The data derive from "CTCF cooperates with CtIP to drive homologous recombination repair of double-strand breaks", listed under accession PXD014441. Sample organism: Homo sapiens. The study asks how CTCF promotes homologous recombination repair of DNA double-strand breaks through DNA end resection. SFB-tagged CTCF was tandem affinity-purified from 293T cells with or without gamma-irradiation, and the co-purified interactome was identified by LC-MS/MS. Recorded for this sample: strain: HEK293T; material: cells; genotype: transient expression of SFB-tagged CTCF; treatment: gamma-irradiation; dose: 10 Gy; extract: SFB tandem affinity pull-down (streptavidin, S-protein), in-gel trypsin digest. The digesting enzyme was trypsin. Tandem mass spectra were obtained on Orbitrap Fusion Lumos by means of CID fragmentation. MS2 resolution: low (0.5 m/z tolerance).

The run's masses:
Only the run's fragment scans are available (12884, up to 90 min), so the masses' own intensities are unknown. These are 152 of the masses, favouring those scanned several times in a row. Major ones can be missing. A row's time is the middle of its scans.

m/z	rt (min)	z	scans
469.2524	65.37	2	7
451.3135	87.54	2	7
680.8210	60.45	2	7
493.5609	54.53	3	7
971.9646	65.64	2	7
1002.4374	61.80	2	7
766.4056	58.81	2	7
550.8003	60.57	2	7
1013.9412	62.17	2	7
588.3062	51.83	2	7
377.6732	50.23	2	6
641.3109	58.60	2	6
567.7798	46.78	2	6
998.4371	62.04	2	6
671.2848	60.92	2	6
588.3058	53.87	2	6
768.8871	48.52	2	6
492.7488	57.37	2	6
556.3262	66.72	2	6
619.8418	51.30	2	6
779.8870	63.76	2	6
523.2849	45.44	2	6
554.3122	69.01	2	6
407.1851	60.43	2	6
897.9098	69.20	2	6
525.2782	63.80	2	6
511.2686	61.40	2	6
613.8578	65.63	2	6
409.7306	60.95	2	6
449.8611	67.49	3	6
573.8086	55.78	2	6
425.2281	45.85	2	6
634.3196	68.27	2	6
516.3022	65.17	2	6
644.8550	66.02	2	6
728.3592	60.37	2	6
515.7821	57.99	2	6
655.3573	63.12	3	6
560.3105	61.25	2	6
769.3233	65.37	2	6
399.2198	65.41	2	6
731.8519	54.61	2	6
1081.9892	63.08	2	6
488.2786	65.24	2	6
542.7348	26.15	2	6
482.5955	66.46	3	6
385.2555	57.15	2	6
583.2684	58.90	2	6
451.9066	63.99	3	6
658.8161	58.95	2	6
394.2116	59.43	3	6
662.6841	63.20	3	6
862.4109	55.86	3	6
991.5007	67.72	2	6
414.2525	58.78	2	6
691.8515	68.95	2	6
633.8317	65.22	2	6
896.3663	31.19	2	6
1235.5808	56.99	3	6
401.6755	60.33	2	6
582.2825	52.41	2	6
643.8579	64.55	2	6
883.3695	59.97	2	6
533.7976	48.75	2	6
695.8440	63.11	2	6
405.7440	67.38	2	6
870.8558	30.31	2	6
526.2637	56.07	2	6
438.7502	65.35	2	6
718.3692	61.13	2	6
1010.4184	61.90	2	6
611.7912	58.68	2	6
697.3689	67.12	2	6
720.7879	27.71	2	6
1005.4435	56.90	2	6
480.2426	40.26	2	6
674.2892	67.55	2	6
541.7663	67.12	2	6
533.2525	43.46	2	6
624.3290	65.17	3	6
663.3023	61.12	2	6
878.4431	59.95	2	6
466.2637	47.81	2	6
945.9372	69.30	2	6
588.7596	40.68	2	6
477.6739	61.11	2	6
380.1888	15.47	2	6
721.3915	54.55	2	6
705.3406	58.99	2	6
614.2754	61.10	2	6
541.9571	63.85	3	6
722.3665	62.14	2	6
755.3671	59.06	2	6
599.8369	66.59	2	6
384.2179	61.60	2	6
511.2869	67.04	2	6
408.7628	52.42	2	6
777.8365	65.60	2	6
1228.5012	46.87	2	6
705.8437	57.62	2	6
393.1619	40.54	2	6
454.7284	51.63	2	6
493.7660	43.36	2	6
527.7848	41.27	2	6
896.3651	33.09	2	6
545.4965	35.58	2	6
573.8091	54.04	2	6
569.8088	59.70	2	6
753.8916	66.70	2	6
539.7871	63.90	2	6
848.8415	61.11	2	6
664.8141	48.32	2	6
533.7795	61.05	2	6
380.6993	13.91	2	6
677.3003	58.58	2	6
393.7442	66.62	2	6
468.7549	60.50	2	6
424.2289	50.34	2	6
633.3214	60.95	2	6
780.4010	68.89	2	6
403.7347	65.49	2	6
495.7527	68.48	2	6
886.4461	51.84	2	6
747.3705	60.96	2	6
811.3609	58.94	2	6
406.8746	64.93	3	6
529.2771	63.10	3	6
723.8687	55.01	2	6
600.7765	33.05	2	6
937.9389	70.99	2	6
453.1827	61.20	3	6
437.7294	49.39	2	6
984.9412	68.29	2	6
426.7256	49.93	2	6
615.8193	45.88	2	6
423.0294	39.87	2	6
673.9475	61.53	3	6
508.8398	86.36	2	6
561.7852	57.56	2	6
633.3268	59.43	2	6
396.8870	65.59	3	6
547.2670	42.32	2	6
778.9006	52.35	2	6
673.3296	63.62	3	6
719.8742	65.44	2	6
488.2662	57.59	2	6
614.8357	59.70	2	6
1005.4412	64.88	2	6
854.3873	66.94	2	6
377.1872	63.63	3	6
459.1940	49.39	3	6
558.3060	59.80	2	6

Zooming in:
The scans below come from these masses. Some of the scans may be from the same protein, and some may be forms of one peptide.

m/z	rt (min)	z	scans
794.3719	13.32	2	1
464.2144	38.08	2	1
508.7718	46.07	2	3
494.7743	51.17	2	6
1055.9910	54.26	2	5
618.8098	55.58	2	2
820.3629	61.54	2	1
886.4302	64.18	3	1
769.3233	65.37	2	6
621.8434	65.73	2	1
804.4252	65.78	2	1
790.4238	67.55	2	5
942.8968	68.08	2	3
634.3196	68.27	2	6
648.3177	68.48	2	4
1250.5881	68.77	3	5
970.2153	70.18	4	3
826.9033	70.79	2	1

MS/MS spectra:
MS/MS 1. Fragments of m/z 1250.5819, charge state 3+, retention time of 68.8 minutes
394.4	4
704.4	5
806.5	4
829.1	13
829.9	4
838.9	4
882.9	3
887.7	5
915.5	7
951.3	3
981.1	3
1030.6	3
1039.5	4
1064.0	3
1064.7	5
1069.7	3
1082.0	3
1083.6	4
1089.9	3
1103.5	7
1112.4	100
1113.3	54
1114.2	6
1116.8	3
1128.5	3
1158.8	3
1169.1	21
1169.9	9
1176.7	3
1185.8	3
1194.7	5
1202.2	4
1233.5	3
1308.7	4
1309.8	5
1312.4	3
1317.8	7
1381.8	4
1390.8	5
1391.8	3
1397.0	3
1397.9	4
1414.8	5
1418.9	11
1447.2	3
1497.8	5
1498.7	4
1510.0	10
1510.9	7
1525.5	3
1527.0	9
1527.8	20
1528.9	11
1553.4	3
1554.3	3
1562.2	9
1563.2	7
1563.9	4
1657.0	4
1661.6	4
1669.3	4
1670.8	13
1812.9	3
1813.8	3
Best match: VGANGEVETLEQGELPPQ(+0.98)EDPSWQKDPDYQPPAK
Match confidence: tentative, 50%
Other candidates: VGANGEVETLEQGELPPQEDPSWQ(+0.98)KDPDYQPPAK, doubtful, 25%; anything else, doubtful, 25%
The peaks do not settle the modification site.
Fragment matches for the leading candidate: y8 915.5; y9 1030.6; y14 1657.0; y14^2 829.1; y18^2 1064.0; y19^2 1112.4; y20^2 1169.1; y21^2 1233.5; y24^2 1390.8; y25^2 1447.2; y26^2 1497.8; y27^2 1562.2; b15 1527.0; b19-18^2 981.1

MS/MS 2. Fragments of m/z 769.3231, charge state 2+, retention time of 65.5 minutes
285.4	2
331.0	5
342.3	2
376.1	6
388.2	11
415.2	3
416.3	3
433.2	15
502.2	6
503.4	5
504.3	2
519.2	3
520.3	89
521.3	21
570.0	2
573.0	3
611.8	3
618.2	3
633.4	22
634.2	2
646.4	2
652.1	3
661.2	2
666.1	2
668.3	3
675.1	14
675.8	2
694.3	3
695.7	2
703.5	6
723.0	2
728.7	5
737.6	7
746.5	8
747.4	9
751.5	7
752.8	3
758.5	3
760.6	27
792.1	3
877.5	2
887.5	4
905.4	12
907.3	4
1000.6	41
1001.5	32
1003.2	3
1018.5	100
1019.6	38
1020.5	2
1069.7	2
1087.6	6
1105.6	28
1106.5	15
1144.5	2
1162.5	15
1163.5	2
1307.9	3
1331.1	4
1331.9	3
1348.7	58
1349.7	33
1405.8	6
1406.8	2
Best match: (+27.99)-VC(+57.02)QGEREM(+15.99)AGDNK
Match confidence: leaning, 80%
Other candidates: anything else, doubtful, 20%
Fragment matches: y3 376.1; y4 433.2; b6 758.5; b7 887.5; b10 1162.5; y4-18 415.2; y6-18 633.4; b10-18 1144.5; a3 388.2; b9 or y10-17 1105.6; parent-18^2 760.6; b10 M+1 1163.5

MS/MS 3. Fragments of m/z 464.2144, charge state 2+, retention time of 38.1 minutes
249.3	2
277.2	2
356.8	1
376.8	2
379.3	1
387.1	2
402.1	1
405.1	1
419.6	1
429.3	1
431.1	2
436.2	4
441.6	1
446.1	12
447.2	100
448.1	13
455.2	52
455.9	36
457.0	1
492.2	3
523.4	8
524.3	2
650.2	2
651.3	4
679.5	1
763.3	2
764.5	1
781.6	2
Best match: (+27.99)-FTQSGTMK
Match confidence: fairly confident, 85%
Other candidates: anything else, doubtful, 15%
Fragment matches: y4 436.2; y5 523.4; y6 651.3; b4 492.2; a2 249.3; parent-18^2 455.2; y5 M+1 524.3

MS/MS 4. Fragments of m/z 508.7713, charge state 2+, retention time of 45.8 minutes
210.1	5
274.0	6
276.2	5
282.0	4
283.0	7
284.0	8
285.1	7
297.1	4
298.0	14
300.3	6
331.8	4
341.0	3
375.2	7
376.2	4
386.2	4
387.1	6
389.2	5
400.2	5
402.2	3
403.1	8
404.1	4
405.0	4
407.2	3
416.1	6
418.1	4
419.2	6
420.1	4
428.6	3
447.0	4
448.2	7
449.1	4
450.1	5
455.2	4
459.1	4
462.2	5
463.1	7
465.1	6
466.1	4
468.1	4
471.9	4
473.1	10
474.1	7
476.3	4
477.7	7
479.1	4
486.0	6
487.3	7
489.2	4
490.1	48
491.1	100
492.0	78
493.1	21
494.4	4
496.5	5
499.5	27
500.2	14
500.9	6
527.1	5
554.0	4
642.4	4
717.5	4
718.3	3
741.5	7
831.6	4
Best match: (+27.99)-SAINEVVTR
Match confidence: doubtful, 25%
Other candidates: anything else, leaning, 75%
Fragment matches: y2 276.2; y3 375.2; y6 717.5; b3 300.3; b6 642.4; b7 741.5; parent-18^2 499.5

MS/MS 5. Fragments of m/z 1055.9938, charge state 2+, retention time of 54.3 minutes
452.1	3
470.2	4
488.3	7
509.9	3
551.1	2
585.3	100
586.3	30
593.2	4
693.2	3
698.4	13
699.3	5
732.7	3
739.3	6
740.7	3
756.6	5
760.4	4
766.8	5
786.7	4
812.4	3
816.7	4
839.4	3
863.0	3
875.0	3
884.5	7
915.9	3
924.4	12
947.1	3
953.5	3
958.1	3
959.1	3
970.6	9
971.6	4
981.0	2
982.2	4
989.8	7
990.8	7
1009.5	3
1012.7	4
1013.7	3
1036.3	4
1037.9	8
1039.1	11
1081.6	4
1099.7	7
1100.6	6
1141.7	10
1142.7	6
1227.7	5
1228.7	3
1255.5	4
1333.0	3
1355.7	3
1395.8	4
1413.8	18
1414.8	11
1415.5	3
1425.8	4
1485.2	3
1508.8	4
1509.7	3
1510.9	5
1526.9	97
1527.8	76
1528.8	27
Best match: VGANGEVETLEQGELPPQED
Match confidence: fairly confident, 90%
Fragment matches: y4 488.3; y5 585.3; y6 698.4; y8 884.5; y9 1012.7; y10 1141.7; y12 1355.7; b8 756.6; b10 970.6; b11 1099.7; b12 1227.7; b14 1413.8; b15 1526.9; b9-18 839.4; b10-17 953.5; b11-18 1081.6; b14-18 1395.8; b15-18 1508.8; y5 M+1 586.3; y6 M+1 699.3; b10 M+1 971.6; y9 M+1 1013.7; b11 M+1 1100.6; y10 M+1 1142.7; b12 M+1 1228.7; b14 M+1 1414.8; b15 M+1 1527.8

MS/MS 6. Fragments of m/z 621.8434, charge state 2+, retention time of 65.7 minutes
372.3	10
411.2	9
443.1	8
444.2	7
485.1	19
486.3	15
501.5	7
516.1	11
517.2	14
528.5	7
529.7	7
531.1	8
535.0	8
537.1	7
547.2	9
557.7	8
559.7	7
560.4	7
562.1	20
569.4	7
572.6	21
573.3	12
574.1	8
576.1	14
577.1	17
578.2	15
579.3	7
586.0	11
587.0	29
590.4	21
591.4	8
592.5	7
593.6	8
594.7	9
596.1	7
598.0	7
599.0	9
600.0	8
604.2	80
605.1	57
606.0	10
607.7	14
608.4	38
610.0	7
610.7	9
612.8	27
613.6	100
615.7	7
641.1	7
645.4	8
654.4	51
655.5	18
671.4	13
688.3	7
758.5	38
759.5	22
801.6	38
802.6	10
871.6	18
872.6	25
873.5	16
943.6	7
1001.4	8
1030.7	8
Best match: DAGQISGLNVLR
Match confidence: fairly confident, 90%
Fragment matches: y4 501.5; y6 671.4; y7 758.5; y8 871.6; b4 372.3; b5 485.1; y6-17 654.4; parent-18^2 612.8; y6-17 M+1 655.5; y7 M+1 759.5

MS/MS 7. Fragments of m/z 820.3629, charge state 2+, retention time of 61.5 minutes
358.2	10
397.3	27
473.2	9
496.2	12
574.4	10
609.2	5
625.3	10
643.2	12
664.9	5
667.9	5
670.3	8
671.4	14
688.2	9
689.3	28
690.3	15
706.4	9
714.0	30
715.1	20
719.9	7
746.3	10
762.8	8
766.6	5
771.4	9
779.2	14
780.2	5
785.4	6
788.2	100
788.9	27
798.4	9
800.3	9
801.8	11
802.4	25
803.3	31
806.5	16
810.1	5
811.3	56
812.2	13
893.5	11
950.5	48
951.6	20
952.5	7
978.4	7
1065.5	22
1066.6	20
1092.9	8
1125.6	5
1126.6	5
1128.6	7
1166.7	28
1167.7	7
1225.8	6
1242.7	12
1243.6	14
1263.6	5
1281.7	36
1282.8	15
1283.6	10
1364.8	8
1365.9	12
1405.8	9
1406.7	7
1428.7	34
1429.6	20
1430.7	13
Best match: (+27.99)-HGNSHQGEPRDYSK
Match confidence: tentative, 60%
Other candidates: HGNS(+27.99)HQGEPRDYSK, doubtful, 15%; anything else, doubtful, 25%
The peaks do not settle the modification site.
Fragment matches for the leading candidate: y3 397.3; y10^2 609.2; b6 689.3; b7 746.3; b10 1128.6; b11 1243.6; b6-18 671.4; b11-18 1225.8; parent-18^2 811.3; b6 M+1 690.3

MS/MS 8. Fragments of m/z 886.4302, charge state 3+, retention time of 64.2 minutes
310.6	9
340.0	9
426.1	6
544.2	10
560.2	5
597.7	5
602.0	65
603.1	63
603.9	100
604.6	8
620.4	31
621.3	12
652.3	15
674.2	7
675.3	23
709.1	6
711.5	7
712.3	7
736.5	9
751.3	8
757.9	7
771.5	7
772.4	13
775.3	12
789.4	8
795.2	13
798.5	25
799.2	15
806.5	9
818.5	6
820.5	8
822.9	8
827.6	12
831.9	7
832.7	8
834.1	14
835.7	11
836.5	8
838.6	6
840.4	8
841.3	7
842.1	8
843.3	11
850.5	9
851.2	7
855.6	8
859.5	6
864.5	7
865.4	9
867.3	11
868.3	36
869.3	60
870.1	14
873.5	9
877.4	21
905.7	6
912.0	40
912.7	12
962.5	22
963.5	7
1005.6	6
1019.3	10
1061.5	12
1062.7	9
Best match: EQFDTLTPEPPVDPN(+0.98)QEVPPGPPR
Match confidence: tentative, 45%
Other candidates: EQFDTLTPEPPVDPNQ(+0.98)EVPPGPPR, doubtful, 30%; anything else, doubtful, 25%
The peaks do not settle the modification site.
Fragment matches for the leading candidate: y6 620.4; y12^2 652.3; y15^2 799.2; y17^2 912.0; y18^2 962.5; y19^2 1019.3; b9 1061.5; b16^2 905.7

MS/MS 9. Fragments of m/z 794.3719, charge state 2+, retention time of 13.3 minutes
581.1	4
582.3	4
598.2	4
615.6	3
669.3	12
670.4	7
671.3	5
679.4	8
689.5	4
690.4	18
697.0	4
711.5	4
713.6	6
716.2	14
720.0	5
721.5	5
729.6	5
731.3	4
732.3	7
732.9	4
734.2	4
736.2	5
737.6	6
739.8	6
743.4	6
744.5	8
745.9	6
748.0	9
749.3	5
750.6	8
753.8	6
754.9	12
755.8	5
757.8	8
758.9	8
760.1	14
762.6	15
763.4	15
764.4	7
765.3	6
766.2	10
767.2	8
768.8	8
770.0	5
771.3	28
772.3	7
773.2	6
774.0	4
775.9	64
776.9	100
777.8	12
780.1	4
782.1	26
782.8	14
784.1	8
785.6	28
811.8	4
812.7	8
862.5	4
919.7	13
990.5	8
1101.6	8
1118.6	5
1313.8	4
Best match: (+27.99)-QGQQQAGGDGKTEQK
Match confidence: fairly confident, 90%
Fragment matches: y6 690.4; y8 862.5; y9 919.7; y10 990.5; y11 1118.6; b5 598.2; b6 669.3; b13 1313.8; y11-17 1101.6; parent-18^2 785.6; b6 M+1 670.4

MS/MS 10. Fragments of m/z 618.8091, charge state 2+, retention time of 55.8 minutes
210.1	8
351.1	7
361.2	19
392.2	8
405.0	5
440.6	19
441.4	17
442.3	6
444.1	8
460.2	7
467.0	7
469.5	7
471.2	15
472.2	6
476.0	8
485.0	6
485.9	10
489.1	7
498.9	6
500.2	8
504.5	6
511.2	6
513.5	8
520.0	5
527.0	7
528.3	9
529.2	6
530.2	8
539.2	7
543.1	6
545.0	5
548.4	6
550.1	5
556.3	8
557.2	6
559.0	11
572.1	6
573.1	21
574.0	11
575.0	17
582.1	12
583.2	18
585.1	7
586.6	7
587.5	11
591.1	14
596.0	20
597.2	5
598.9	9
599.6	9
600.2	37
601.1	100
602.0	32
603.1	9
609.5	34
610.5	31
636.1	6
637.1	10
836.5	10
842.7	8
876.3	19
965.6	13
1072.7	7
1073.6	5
Best match: EITQEM(+15.99)QTLK
Match confidence: fairly confident, 90%
Fragment matches: y3 361.2; y5 636.1; b5 601.1; b7 876.3; y4-18 471.2; b5-18 583.2; a4 444.1; parent-18^2 609.5; b5 M+1 602.0

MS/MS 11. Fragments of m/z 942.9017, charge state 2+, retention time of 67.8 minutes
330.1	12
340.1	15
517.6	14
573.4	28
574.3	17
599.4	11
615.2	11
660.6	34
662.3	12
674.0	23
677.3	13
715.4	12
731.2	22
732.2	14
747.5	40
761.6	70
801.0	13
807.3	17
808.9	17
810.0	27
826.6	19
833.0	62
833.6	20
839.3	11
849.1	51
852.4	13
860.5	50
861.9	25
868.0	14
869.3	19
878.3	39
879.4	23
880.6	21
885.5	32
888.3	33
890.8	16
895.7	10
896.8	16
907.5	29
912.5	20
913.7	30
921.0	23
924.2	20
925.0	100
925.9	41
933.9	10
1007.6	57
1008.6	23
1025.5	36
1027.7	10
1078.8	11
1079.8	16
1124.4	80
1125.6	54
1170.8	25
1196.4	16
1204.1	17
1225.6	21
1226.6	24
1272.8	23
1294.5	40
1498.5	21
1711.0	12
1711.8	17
Best match: (+27.99)-C(+57.02)PDC(+57.02)DMAFVTSGELVR
Match confidence: fairly confident, 90%
Fragment matches: y5 573.4; y7 761.6; y8 860.5; y9 1007.6; y10 1078.8; y15^2 849.1; b6 807.3; b7 878.3; b8 1025.5; b9 1124.4; b10 1225.6; b13 1498.5; b11-18 1294.5; parent-18^2 933.9; b7 M+1 879.4; y9 M+1 1008.6; b9 M+1 1125.6

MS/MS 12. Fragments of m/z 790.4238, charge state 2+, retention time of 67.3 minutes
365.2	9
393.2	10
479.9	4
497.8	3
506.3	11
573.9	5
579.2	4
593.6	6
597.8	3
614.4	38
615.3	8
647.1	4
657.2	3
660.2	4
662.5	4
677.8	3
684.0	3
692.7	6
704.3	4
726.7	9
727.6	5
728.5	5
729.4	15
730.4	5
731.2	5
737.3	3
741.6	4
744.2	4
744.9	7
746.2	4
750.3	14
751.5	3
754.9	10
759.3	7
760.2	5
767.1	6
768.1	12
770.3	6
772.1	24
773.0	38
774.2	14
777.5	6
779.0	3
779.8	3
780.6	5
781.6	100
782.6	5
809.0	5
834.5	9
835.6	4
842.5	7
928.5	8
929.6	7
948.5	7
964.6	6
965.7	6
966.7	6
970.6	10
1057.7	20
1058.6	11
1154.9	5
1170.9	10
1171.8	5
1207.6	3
Best match: QPAIISQLDPVNER
Match confidence: confident, 99%
Fragment matches: y5 614.4; y6 729.4; y7 842.5; y8 970.6; y9 1057.7; y10 1170.9; y13^2 726.7; b9 966.7; b4-17 393.2; b5-17 506.3; b6-17 593.6; b8-17 834.5; b9-18 948.5; parent-18^2 781.6; y5 M+1 615.3; y6 M+1 730.4; b8-17 M+1 835.6; y9 M+1 1058.6; y10 M+1 1171.8

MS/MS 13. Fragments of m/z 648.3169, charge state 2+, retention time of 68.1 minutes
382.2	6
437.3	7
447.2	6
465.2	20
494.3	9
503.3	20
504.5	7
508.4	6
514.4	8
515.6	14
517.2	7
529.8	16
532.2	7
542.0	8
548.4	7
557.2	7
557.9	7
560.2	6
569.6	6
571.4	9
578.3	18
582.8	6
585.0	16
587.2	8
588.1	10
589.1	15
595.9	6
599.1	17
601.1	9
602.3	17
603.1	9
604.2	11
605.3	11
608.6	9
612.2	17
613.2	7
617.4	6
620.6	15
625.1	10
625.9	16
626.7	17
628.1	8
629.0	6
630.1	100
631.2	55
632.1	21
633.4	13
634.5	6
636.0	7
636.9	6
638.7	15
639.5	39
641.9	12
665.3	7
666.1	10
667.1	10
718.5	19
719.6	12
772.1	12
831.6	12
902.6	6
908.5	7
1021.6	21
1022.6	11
Best match: (+27.99)-SFMALSQDIQK
Match confidence: leaning, 80%
Other candidates: S(+27.99)FMALSQDIQK, doubtful, 5%; anything else, doubtful, 15%
The peaks do not settle the modification site.
Fragment matches for the leading candidate: y4 503.3; y6 718.5; y7 831.6; y8 902.6; b4 465.2; b5 578.3; b6 665.3; b8 908.5; b9 1021.6; b4-18 447.2; b5-18 560.2; a4 437.3; parent-18^2 639.5; y4 M+1 504.5; b9 M+1 1022.6

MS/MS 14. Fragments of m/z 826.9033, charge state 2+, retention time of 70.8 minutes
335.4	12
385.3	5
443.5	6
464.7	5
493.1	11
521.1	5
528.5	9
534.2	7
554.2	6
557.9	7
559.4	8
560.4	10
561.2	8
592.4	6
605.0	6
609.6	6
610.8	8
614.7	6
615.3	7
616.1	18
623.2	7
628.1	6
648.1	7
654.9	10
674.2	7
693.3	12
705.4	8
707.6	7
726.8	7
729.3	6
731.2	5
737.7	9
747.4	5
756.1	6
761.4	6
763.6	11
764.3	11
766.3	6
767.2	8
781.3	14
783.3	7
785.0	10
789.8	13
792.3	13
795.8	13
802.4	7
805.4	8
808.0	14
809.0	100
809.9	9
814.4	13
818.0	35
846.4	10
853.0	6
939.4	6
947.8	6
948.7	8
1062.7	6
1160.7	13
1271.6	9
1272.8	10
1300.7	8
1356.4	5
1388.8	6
Best match: (+27.99)-VVSEDFLQDVSASTK
Match confidence: fairly confident, 85%
Other candidates: anything else, doubtful, 15%
Fragment matches: y3 335.4; y5 493.1; y6 592.4; y9 948.7; y14^2 763.6; b6 705.4; b10 1160.7; b12-18 1300.7; parent-18^2 818.0

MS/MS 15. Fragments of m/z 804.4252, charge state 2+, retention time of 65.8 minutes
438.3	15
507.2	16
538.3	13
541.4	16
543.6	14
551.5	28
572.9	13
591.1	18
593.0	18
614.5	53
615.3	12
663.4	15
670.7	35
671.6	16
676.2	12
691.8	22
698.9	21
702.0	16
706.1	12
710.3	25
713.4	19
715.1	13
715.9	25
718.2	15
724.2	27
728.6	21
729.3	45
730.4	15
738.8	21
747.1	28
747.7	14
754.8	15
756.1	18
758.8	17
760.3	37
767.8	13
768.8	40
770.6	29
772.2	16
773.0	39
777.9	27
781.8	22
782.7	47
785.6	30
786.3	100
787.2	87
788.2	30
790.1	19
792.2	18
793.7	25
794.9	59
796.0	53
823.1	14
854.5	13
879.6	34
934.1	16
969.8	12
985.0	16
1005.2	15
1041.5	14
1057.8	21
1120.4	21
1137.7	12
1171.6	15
Best match: no reliable match

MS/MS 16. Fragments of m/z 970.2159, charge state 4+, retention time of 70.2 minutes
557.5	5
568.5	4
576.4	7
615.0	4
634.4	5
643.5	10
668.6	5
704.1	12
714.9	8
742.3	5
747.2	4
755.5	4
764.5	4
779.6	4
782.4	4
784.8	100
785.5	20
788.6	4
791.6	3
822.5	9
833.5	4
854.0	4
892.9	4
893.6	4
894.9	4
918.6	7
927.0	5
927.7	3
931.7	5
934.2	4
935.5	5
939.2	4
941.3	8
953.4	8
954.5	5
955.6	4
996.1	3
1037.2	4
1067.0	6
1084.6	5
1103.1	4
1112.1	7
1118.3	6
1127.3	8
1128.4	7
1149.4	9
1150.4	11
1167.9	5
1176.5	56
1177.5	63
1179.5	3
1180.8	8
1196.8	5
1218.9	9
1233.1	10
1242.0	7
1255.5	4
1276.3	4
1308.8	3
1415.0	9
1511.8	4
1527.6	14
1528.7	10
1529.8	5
Best match: VGAN(+0.98)GEVETLEQGELPPQEDPSWQKDPDYQPPAKK
Match confidence: leaning, 75%
Other candidates: VGANGEVETLEQ(+0.98)GELPPQEDPSWQKDPDYQPPAKK, doubtful, 5%; anything else, doubtful, 20%
The peaks do not settle the modification site.
Fragment matches for the leading candidate: y6 668.6; y12 1415.0; y20^2 1176.5; y20^3 784.8; y21^3 822.5; b13^2 643.5; b15 1527.6; b15 M+1 1528.7

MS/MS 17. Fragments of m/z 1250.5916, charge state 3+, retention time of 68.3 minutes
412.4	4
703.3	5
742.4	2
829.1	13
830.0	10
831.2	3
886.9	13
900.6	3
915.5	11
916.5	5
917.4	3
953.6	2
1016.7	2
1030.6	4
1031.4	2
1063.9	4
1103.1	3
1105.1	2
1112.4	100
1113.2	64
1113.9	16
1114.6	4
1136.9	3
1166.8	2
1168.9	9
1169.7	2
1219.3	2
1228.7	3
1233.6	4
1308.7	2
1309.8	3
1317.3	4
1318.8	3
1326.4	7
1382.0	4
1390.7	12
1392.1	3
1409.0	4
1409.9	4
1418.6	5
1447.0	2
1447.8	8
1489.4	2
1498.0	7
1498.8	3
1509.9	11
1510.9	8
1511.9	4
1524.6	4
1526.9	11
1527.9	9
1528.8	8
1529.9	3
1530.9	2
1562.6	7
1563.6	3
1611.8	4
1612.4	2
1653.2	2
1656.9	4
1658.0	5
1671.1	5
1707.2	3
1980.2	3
Best match: VGANGEVETLEQGELPPQEDPSWQ(+0.98)KDPDYQPPAK
Match confidence: leaning, 65%
Other candidates: VGANGEVETLEQGELPPQEDPSWQKDPDYQ(+0.98)PPAK, doubtful, 5%; VGANGEVETLEQGELPPQ(+0.98)EDPSWQKDPDYQPPAK, doubtful, 5%; anything else, doubtful, 25%
The peaks do not settle the modification site.
Fragment matches for the leading candidate: y4 412.4; y6 703.3; y8 915.5; y9 1030.6; y14 1658.0; y15^2 886.9; y19^2 1112.4; y23^2 1326.4; y24^2 1390.7; y26^2 1498.0; y27^2 1562.6; y28^2 1611.8; b15 1526.9; b26^2 1418.6; b28^2 1524.6; y23-18^2 1317.3; b10-17 953.6; b15-17 1509.9; y20^2 or y31-18^3 1168.9; y8 M+1 916.5; b15-17 M+1 1510.9; b15 M+1 1527.9

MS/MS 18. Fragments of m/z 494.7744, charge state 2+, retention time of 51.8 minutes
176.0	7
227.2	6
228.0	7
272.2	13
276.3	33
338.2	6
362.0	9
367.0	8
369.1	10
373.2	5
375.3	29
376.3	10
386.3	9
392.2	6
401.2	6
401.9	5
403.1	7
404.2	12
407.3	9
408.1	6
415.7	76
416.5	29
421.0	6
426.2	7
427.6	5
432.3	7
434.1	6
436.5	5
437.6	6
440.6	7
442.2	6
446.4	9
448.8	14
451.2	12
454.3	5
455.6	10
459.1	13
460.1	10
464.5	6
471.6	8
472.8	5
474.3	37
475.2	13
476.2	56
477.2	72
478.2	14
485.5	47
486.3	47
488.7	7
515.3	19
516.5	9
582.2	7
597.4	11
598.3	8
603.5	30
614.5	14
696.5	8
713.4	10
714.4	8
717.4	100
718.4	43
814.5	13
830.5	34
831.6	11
Best match: SAINEVVTR
Match confidence: confident, 99%
Fragment matches: y2 276.3; y3 375.3; y4 474.3; y5 603.5; y6 717.4; y7 830.5; y7^2 415.7; y8^2 451.2; b3 272.2; b4 386.3; b5 515.3; b6 614.5; b7 713.4; b8 814.5; b6-17 597.4; b7-17 696.5; parent-18^2 485.5; y3 M+1 376.3; y4 M+1 475.2; y6 M+1 718.4; y7 M+1 831.6

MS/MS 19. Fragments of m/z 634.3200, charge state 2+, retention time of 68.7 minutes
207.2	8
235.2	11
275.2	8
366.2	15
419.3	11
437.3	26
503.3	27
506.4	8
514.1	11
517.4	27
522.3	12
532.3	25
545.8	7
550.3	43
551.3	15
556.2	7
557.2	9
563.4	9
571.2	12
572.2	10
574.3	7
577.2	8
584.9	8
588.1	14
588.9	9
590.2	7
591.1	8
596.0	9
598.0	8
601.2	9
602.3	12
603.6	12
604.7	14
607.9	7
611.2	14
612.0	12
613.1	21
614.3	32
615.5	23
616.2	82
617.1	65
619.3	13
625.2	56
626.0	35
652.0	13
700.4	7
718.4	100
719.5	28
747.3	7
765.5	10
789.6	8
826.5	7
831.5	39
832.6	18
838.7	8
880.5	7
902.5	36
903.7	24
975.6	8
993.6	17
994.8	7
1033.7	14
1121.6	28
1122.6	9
Best match: SFMALSQDIQK
Match confidence: confident, 99%
Fragment matches: y2 275.2; y4 503.3; y6 718.4; y7 831.5; y8 902.5; y9 1033.7; y9^2 517.4; y10^2 591.1; b2 235.2; b3 366.2; b4 437.3; b5 550.3; b7 765.5; b8 880.5; b9 993.6; b10 1121.6; y6-18 700.4; b4-18 419.3; b5-18 532.3; b6-18 619.3; b7-18 747.3; b9-18 975.6; a2 207.2; a5 522.3; parent-18^2 625.2; b5 M+1 551.3; y6 M+1 719.5; y7 M+1 832.6; y8 M+1 903.7; b9 M+1 994.8; b10 M+1 1122.6

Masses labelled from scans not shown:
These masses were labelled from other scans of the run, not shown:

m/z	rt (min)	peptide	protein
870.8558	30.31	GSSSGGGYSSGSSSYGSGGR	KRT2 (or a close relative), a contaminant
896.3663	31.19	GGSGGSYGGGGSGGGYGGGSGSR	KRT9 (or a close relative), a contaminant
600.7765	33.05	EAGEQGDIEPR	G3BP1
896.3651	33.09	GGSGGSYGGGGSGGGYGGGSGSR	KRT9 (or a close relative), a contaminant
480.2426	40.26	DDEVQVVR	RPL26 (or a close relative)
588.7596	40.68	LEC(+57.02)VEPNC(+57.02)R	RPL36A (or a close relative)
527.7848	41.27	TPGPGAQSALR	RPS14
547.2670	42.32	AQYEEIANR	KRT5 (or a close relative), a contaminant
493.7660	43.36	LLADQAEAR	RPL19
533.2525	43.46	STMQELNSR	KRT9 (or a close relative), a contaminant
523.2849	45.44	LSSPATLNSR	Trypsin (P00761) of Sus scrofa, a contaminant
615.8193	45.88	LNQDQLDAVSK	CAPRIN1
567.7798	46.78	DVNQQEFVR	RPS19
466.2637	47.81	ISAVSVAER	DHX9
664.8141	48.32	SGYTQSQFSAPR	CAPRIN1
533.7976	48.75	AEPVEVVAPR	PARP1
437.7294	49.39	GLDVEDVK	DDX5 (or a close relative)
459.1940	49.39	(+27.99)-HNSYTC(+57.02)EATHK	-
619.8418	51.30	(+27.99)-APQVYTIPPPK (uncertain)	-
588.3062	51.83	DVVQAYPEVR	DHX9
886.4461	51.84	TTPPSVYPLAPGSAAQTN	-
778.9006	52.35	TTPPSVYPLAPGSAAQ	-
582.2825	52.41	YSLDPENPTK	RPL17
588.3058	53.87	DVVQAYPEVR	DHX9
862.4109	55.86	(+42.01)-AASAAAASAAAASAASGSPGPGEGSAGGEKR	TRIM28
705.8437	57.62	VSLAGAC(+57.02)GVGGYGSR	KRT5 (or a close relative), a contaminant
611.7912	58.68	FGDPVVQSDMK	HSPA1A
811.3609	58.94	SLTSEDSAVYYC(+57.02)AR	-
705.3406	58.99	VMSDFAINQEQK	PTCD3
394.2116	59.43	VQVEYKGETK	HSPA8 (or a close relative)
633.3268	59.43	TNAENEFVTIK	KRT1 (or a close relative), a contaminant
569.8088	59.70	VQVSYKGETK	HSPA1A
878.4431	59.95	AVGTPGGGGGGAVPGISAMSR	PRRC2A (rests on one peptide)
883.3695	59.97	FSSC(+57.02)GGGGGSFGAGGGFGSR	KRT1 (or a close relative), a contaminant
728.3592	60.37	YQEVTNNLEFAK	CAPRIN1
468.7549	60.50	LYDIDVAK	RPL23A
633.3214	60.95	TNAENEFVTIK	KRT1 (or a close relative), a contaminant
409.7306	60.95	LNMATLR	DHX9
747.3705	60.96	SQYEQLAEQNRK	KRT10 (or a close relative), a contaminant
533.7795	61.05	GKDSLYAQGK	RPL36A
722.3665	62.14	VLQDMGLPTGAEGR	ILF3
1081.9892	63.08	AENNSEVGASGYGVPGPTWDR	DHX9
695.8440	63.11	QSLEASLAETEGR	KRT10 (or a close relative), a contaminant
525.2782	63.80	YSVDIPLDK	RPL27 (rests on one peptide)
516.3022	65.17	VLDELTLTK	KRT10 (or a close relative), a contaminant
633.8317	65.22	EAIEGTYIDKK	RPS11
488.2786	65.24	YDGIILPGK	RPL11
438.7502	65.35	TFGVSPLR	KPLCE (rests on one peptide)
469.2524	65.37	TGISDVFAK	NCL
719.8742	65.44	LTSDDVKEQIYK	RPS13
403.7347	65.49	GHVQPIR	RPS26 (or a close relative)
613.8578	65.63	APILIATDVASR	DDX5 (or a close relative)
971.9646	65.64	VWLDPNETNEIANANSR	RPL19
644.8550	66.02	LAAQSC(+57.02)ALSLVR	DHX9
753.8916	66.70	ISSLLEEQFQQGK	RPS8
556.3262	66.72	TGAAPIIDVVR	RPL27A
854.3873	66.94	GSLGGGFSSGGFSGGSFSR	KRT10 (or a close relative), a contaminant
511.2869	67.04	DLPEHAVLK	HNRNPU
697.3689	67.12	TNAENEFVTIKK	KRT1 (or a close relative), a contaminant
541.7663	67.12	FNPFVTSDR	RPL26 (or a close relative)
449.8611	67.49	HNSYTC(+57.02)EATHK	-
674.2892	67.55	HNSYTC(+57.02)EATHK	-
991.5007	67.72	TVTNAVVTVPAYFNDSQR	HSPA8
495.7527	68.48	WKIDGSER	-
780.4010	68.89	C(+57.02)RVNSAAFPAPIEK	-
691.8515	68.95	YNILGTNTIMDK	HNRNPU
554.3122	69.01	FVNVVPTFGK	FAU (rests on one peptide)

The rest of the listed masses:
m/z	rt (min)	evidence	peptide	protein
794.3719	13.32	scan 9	(+27.99)-QGQQQAGGDGKTEQK	a variant or close relative of HNRNPU
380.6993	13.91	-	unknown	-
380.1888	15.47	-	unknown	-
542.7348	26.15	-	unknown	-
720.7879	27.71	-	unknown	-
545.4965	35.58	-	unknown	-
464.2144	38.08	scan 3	(+27.99)-FTQSGTMK	CTCF (or a close relative)
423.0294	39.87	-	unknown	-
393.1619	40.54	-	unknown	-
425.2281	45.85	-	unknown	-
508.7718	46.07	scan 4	(+27.99)-SAINEVVTR (only a guess)	RPL31, if the peptide is right
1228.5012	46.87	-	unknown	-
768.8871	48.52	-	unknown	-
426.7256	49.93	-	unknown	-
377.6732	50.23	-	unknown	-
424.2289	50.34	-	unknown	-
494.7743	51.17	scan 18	SAINEVVTR	RPL31
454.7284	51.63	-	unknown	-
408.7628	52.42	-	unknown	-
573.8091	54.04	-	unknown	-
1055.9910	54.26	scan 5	VGANGEVETLEQGELPPQED	CTCF
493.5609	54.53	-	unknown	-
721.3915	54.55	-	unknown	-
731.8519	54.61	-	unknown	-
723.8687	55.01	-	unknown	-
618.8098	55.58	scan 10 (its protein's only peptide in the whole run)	EITQEM(+15.99)QTLK	SPG11 (rests on one peptide)
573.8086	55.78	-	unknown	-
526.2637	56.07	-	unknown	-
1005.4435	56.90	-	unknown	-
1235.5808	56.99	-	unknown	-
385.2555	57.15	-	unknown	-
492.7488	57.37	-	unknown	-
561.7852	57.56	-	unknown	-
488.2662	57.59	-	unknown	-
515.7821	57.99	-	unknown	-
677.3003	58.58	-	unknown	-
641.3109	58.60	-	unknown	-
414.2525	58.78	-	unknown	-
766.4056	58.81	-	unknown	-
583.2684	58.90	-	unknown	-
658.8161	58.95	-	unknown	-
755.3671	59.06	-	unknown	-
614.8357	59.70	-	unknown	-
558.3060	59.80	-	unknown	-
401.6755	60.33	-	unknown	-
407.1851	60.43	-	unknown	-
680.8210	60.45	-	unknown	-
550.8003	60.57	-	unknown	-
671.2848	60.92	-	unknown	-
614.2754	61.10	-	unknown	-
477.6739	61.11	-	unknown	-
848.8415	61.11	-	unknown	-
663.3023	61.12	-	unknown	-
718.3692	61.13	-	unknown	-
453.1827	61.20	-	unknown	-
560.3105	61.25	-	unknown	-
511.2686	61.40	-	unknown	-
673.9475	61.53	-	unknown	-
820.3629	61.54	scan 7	(+27.99)-HGNSHQGEPRDYSK (uncertain)	KRT10 (or a close relative), a contaminant, if the peptide is right
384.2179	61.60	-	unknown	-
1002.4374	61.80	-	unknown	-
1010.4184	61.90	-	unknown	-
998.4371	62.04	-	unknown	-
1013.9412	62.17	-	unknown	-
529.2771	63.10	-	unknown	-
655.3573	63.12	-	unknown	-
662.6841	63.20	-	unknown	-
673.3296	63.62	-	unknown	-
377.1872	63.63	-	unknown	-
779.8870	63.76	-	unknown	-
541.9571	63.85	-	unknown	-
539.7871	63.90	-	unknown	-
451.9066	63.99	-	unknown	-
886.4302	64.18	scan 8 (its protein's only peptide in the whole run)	EQFDTLTPEPPVDPN(+0.98)QEVPPGPPR (only a guess)	LARP1, if the peptide is right (rests on one peptide)
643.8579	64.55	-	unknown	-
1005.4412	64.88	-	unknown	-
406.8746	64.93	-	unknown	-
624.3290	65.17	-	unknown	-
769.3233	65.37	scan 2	(+27.99)-VC(+57.02)QGEREM(+15.99)AGDNK (uncertain)	HSPA9, if the peptide is right
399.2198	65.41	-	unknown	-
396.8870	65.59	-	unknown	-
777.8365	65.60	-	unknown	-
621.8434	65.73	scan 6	DAGQISGLNVLR	HSPA9
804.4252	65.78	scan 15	unknown	-
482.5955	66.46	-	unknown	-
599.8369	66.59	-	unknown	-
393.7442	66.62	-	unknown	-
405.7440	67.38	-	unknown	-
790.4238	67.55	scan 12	QPAIISQLDPVNER	DHX9
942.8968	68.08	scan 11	(+27.99)-C(+57.02)PDC(+57.02)DMAFVTSGELVR	CTCF
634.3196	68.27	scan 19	SFMALSQDIQK	CAPRIN1
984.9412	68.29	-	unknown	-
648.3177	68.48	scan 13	(+27.99)-SFMALSQDIQK (site uncertain)	CAPRIN1
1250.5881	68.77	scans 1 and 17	VGANGEVETLEQGELPPQEDPSWQ(+0.98)KDPDYQPPAK (uncertain)	CTCF, if the peptide is right
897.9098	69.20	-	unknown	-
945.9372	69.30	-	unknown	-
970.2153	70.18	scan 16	VGAN(+0.98)GEVETLEQGELPPQEDPSWQKDPDYQPPAKK (uncertain)	CTCF, if the peptide is right
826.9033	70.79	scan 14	(+27.99)-VVSEDFLQDVSASTK	PARP1
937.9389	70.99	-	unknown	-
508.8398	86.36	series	probably a PEG-type polymer or detergent, in a series with steps of C2H4O	-
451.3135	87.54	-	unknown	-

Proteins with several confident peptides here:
- Scans 3, 5 and 11: 3 peptides of Transcriptional repressor CTCF (CTCF, P49711). These scans cover residues 169-188, 324-339 and 416-423 of its 727 residues. 1 of the peptides could also come from a close relative. Scans 1, 16 and 17 may belong here too.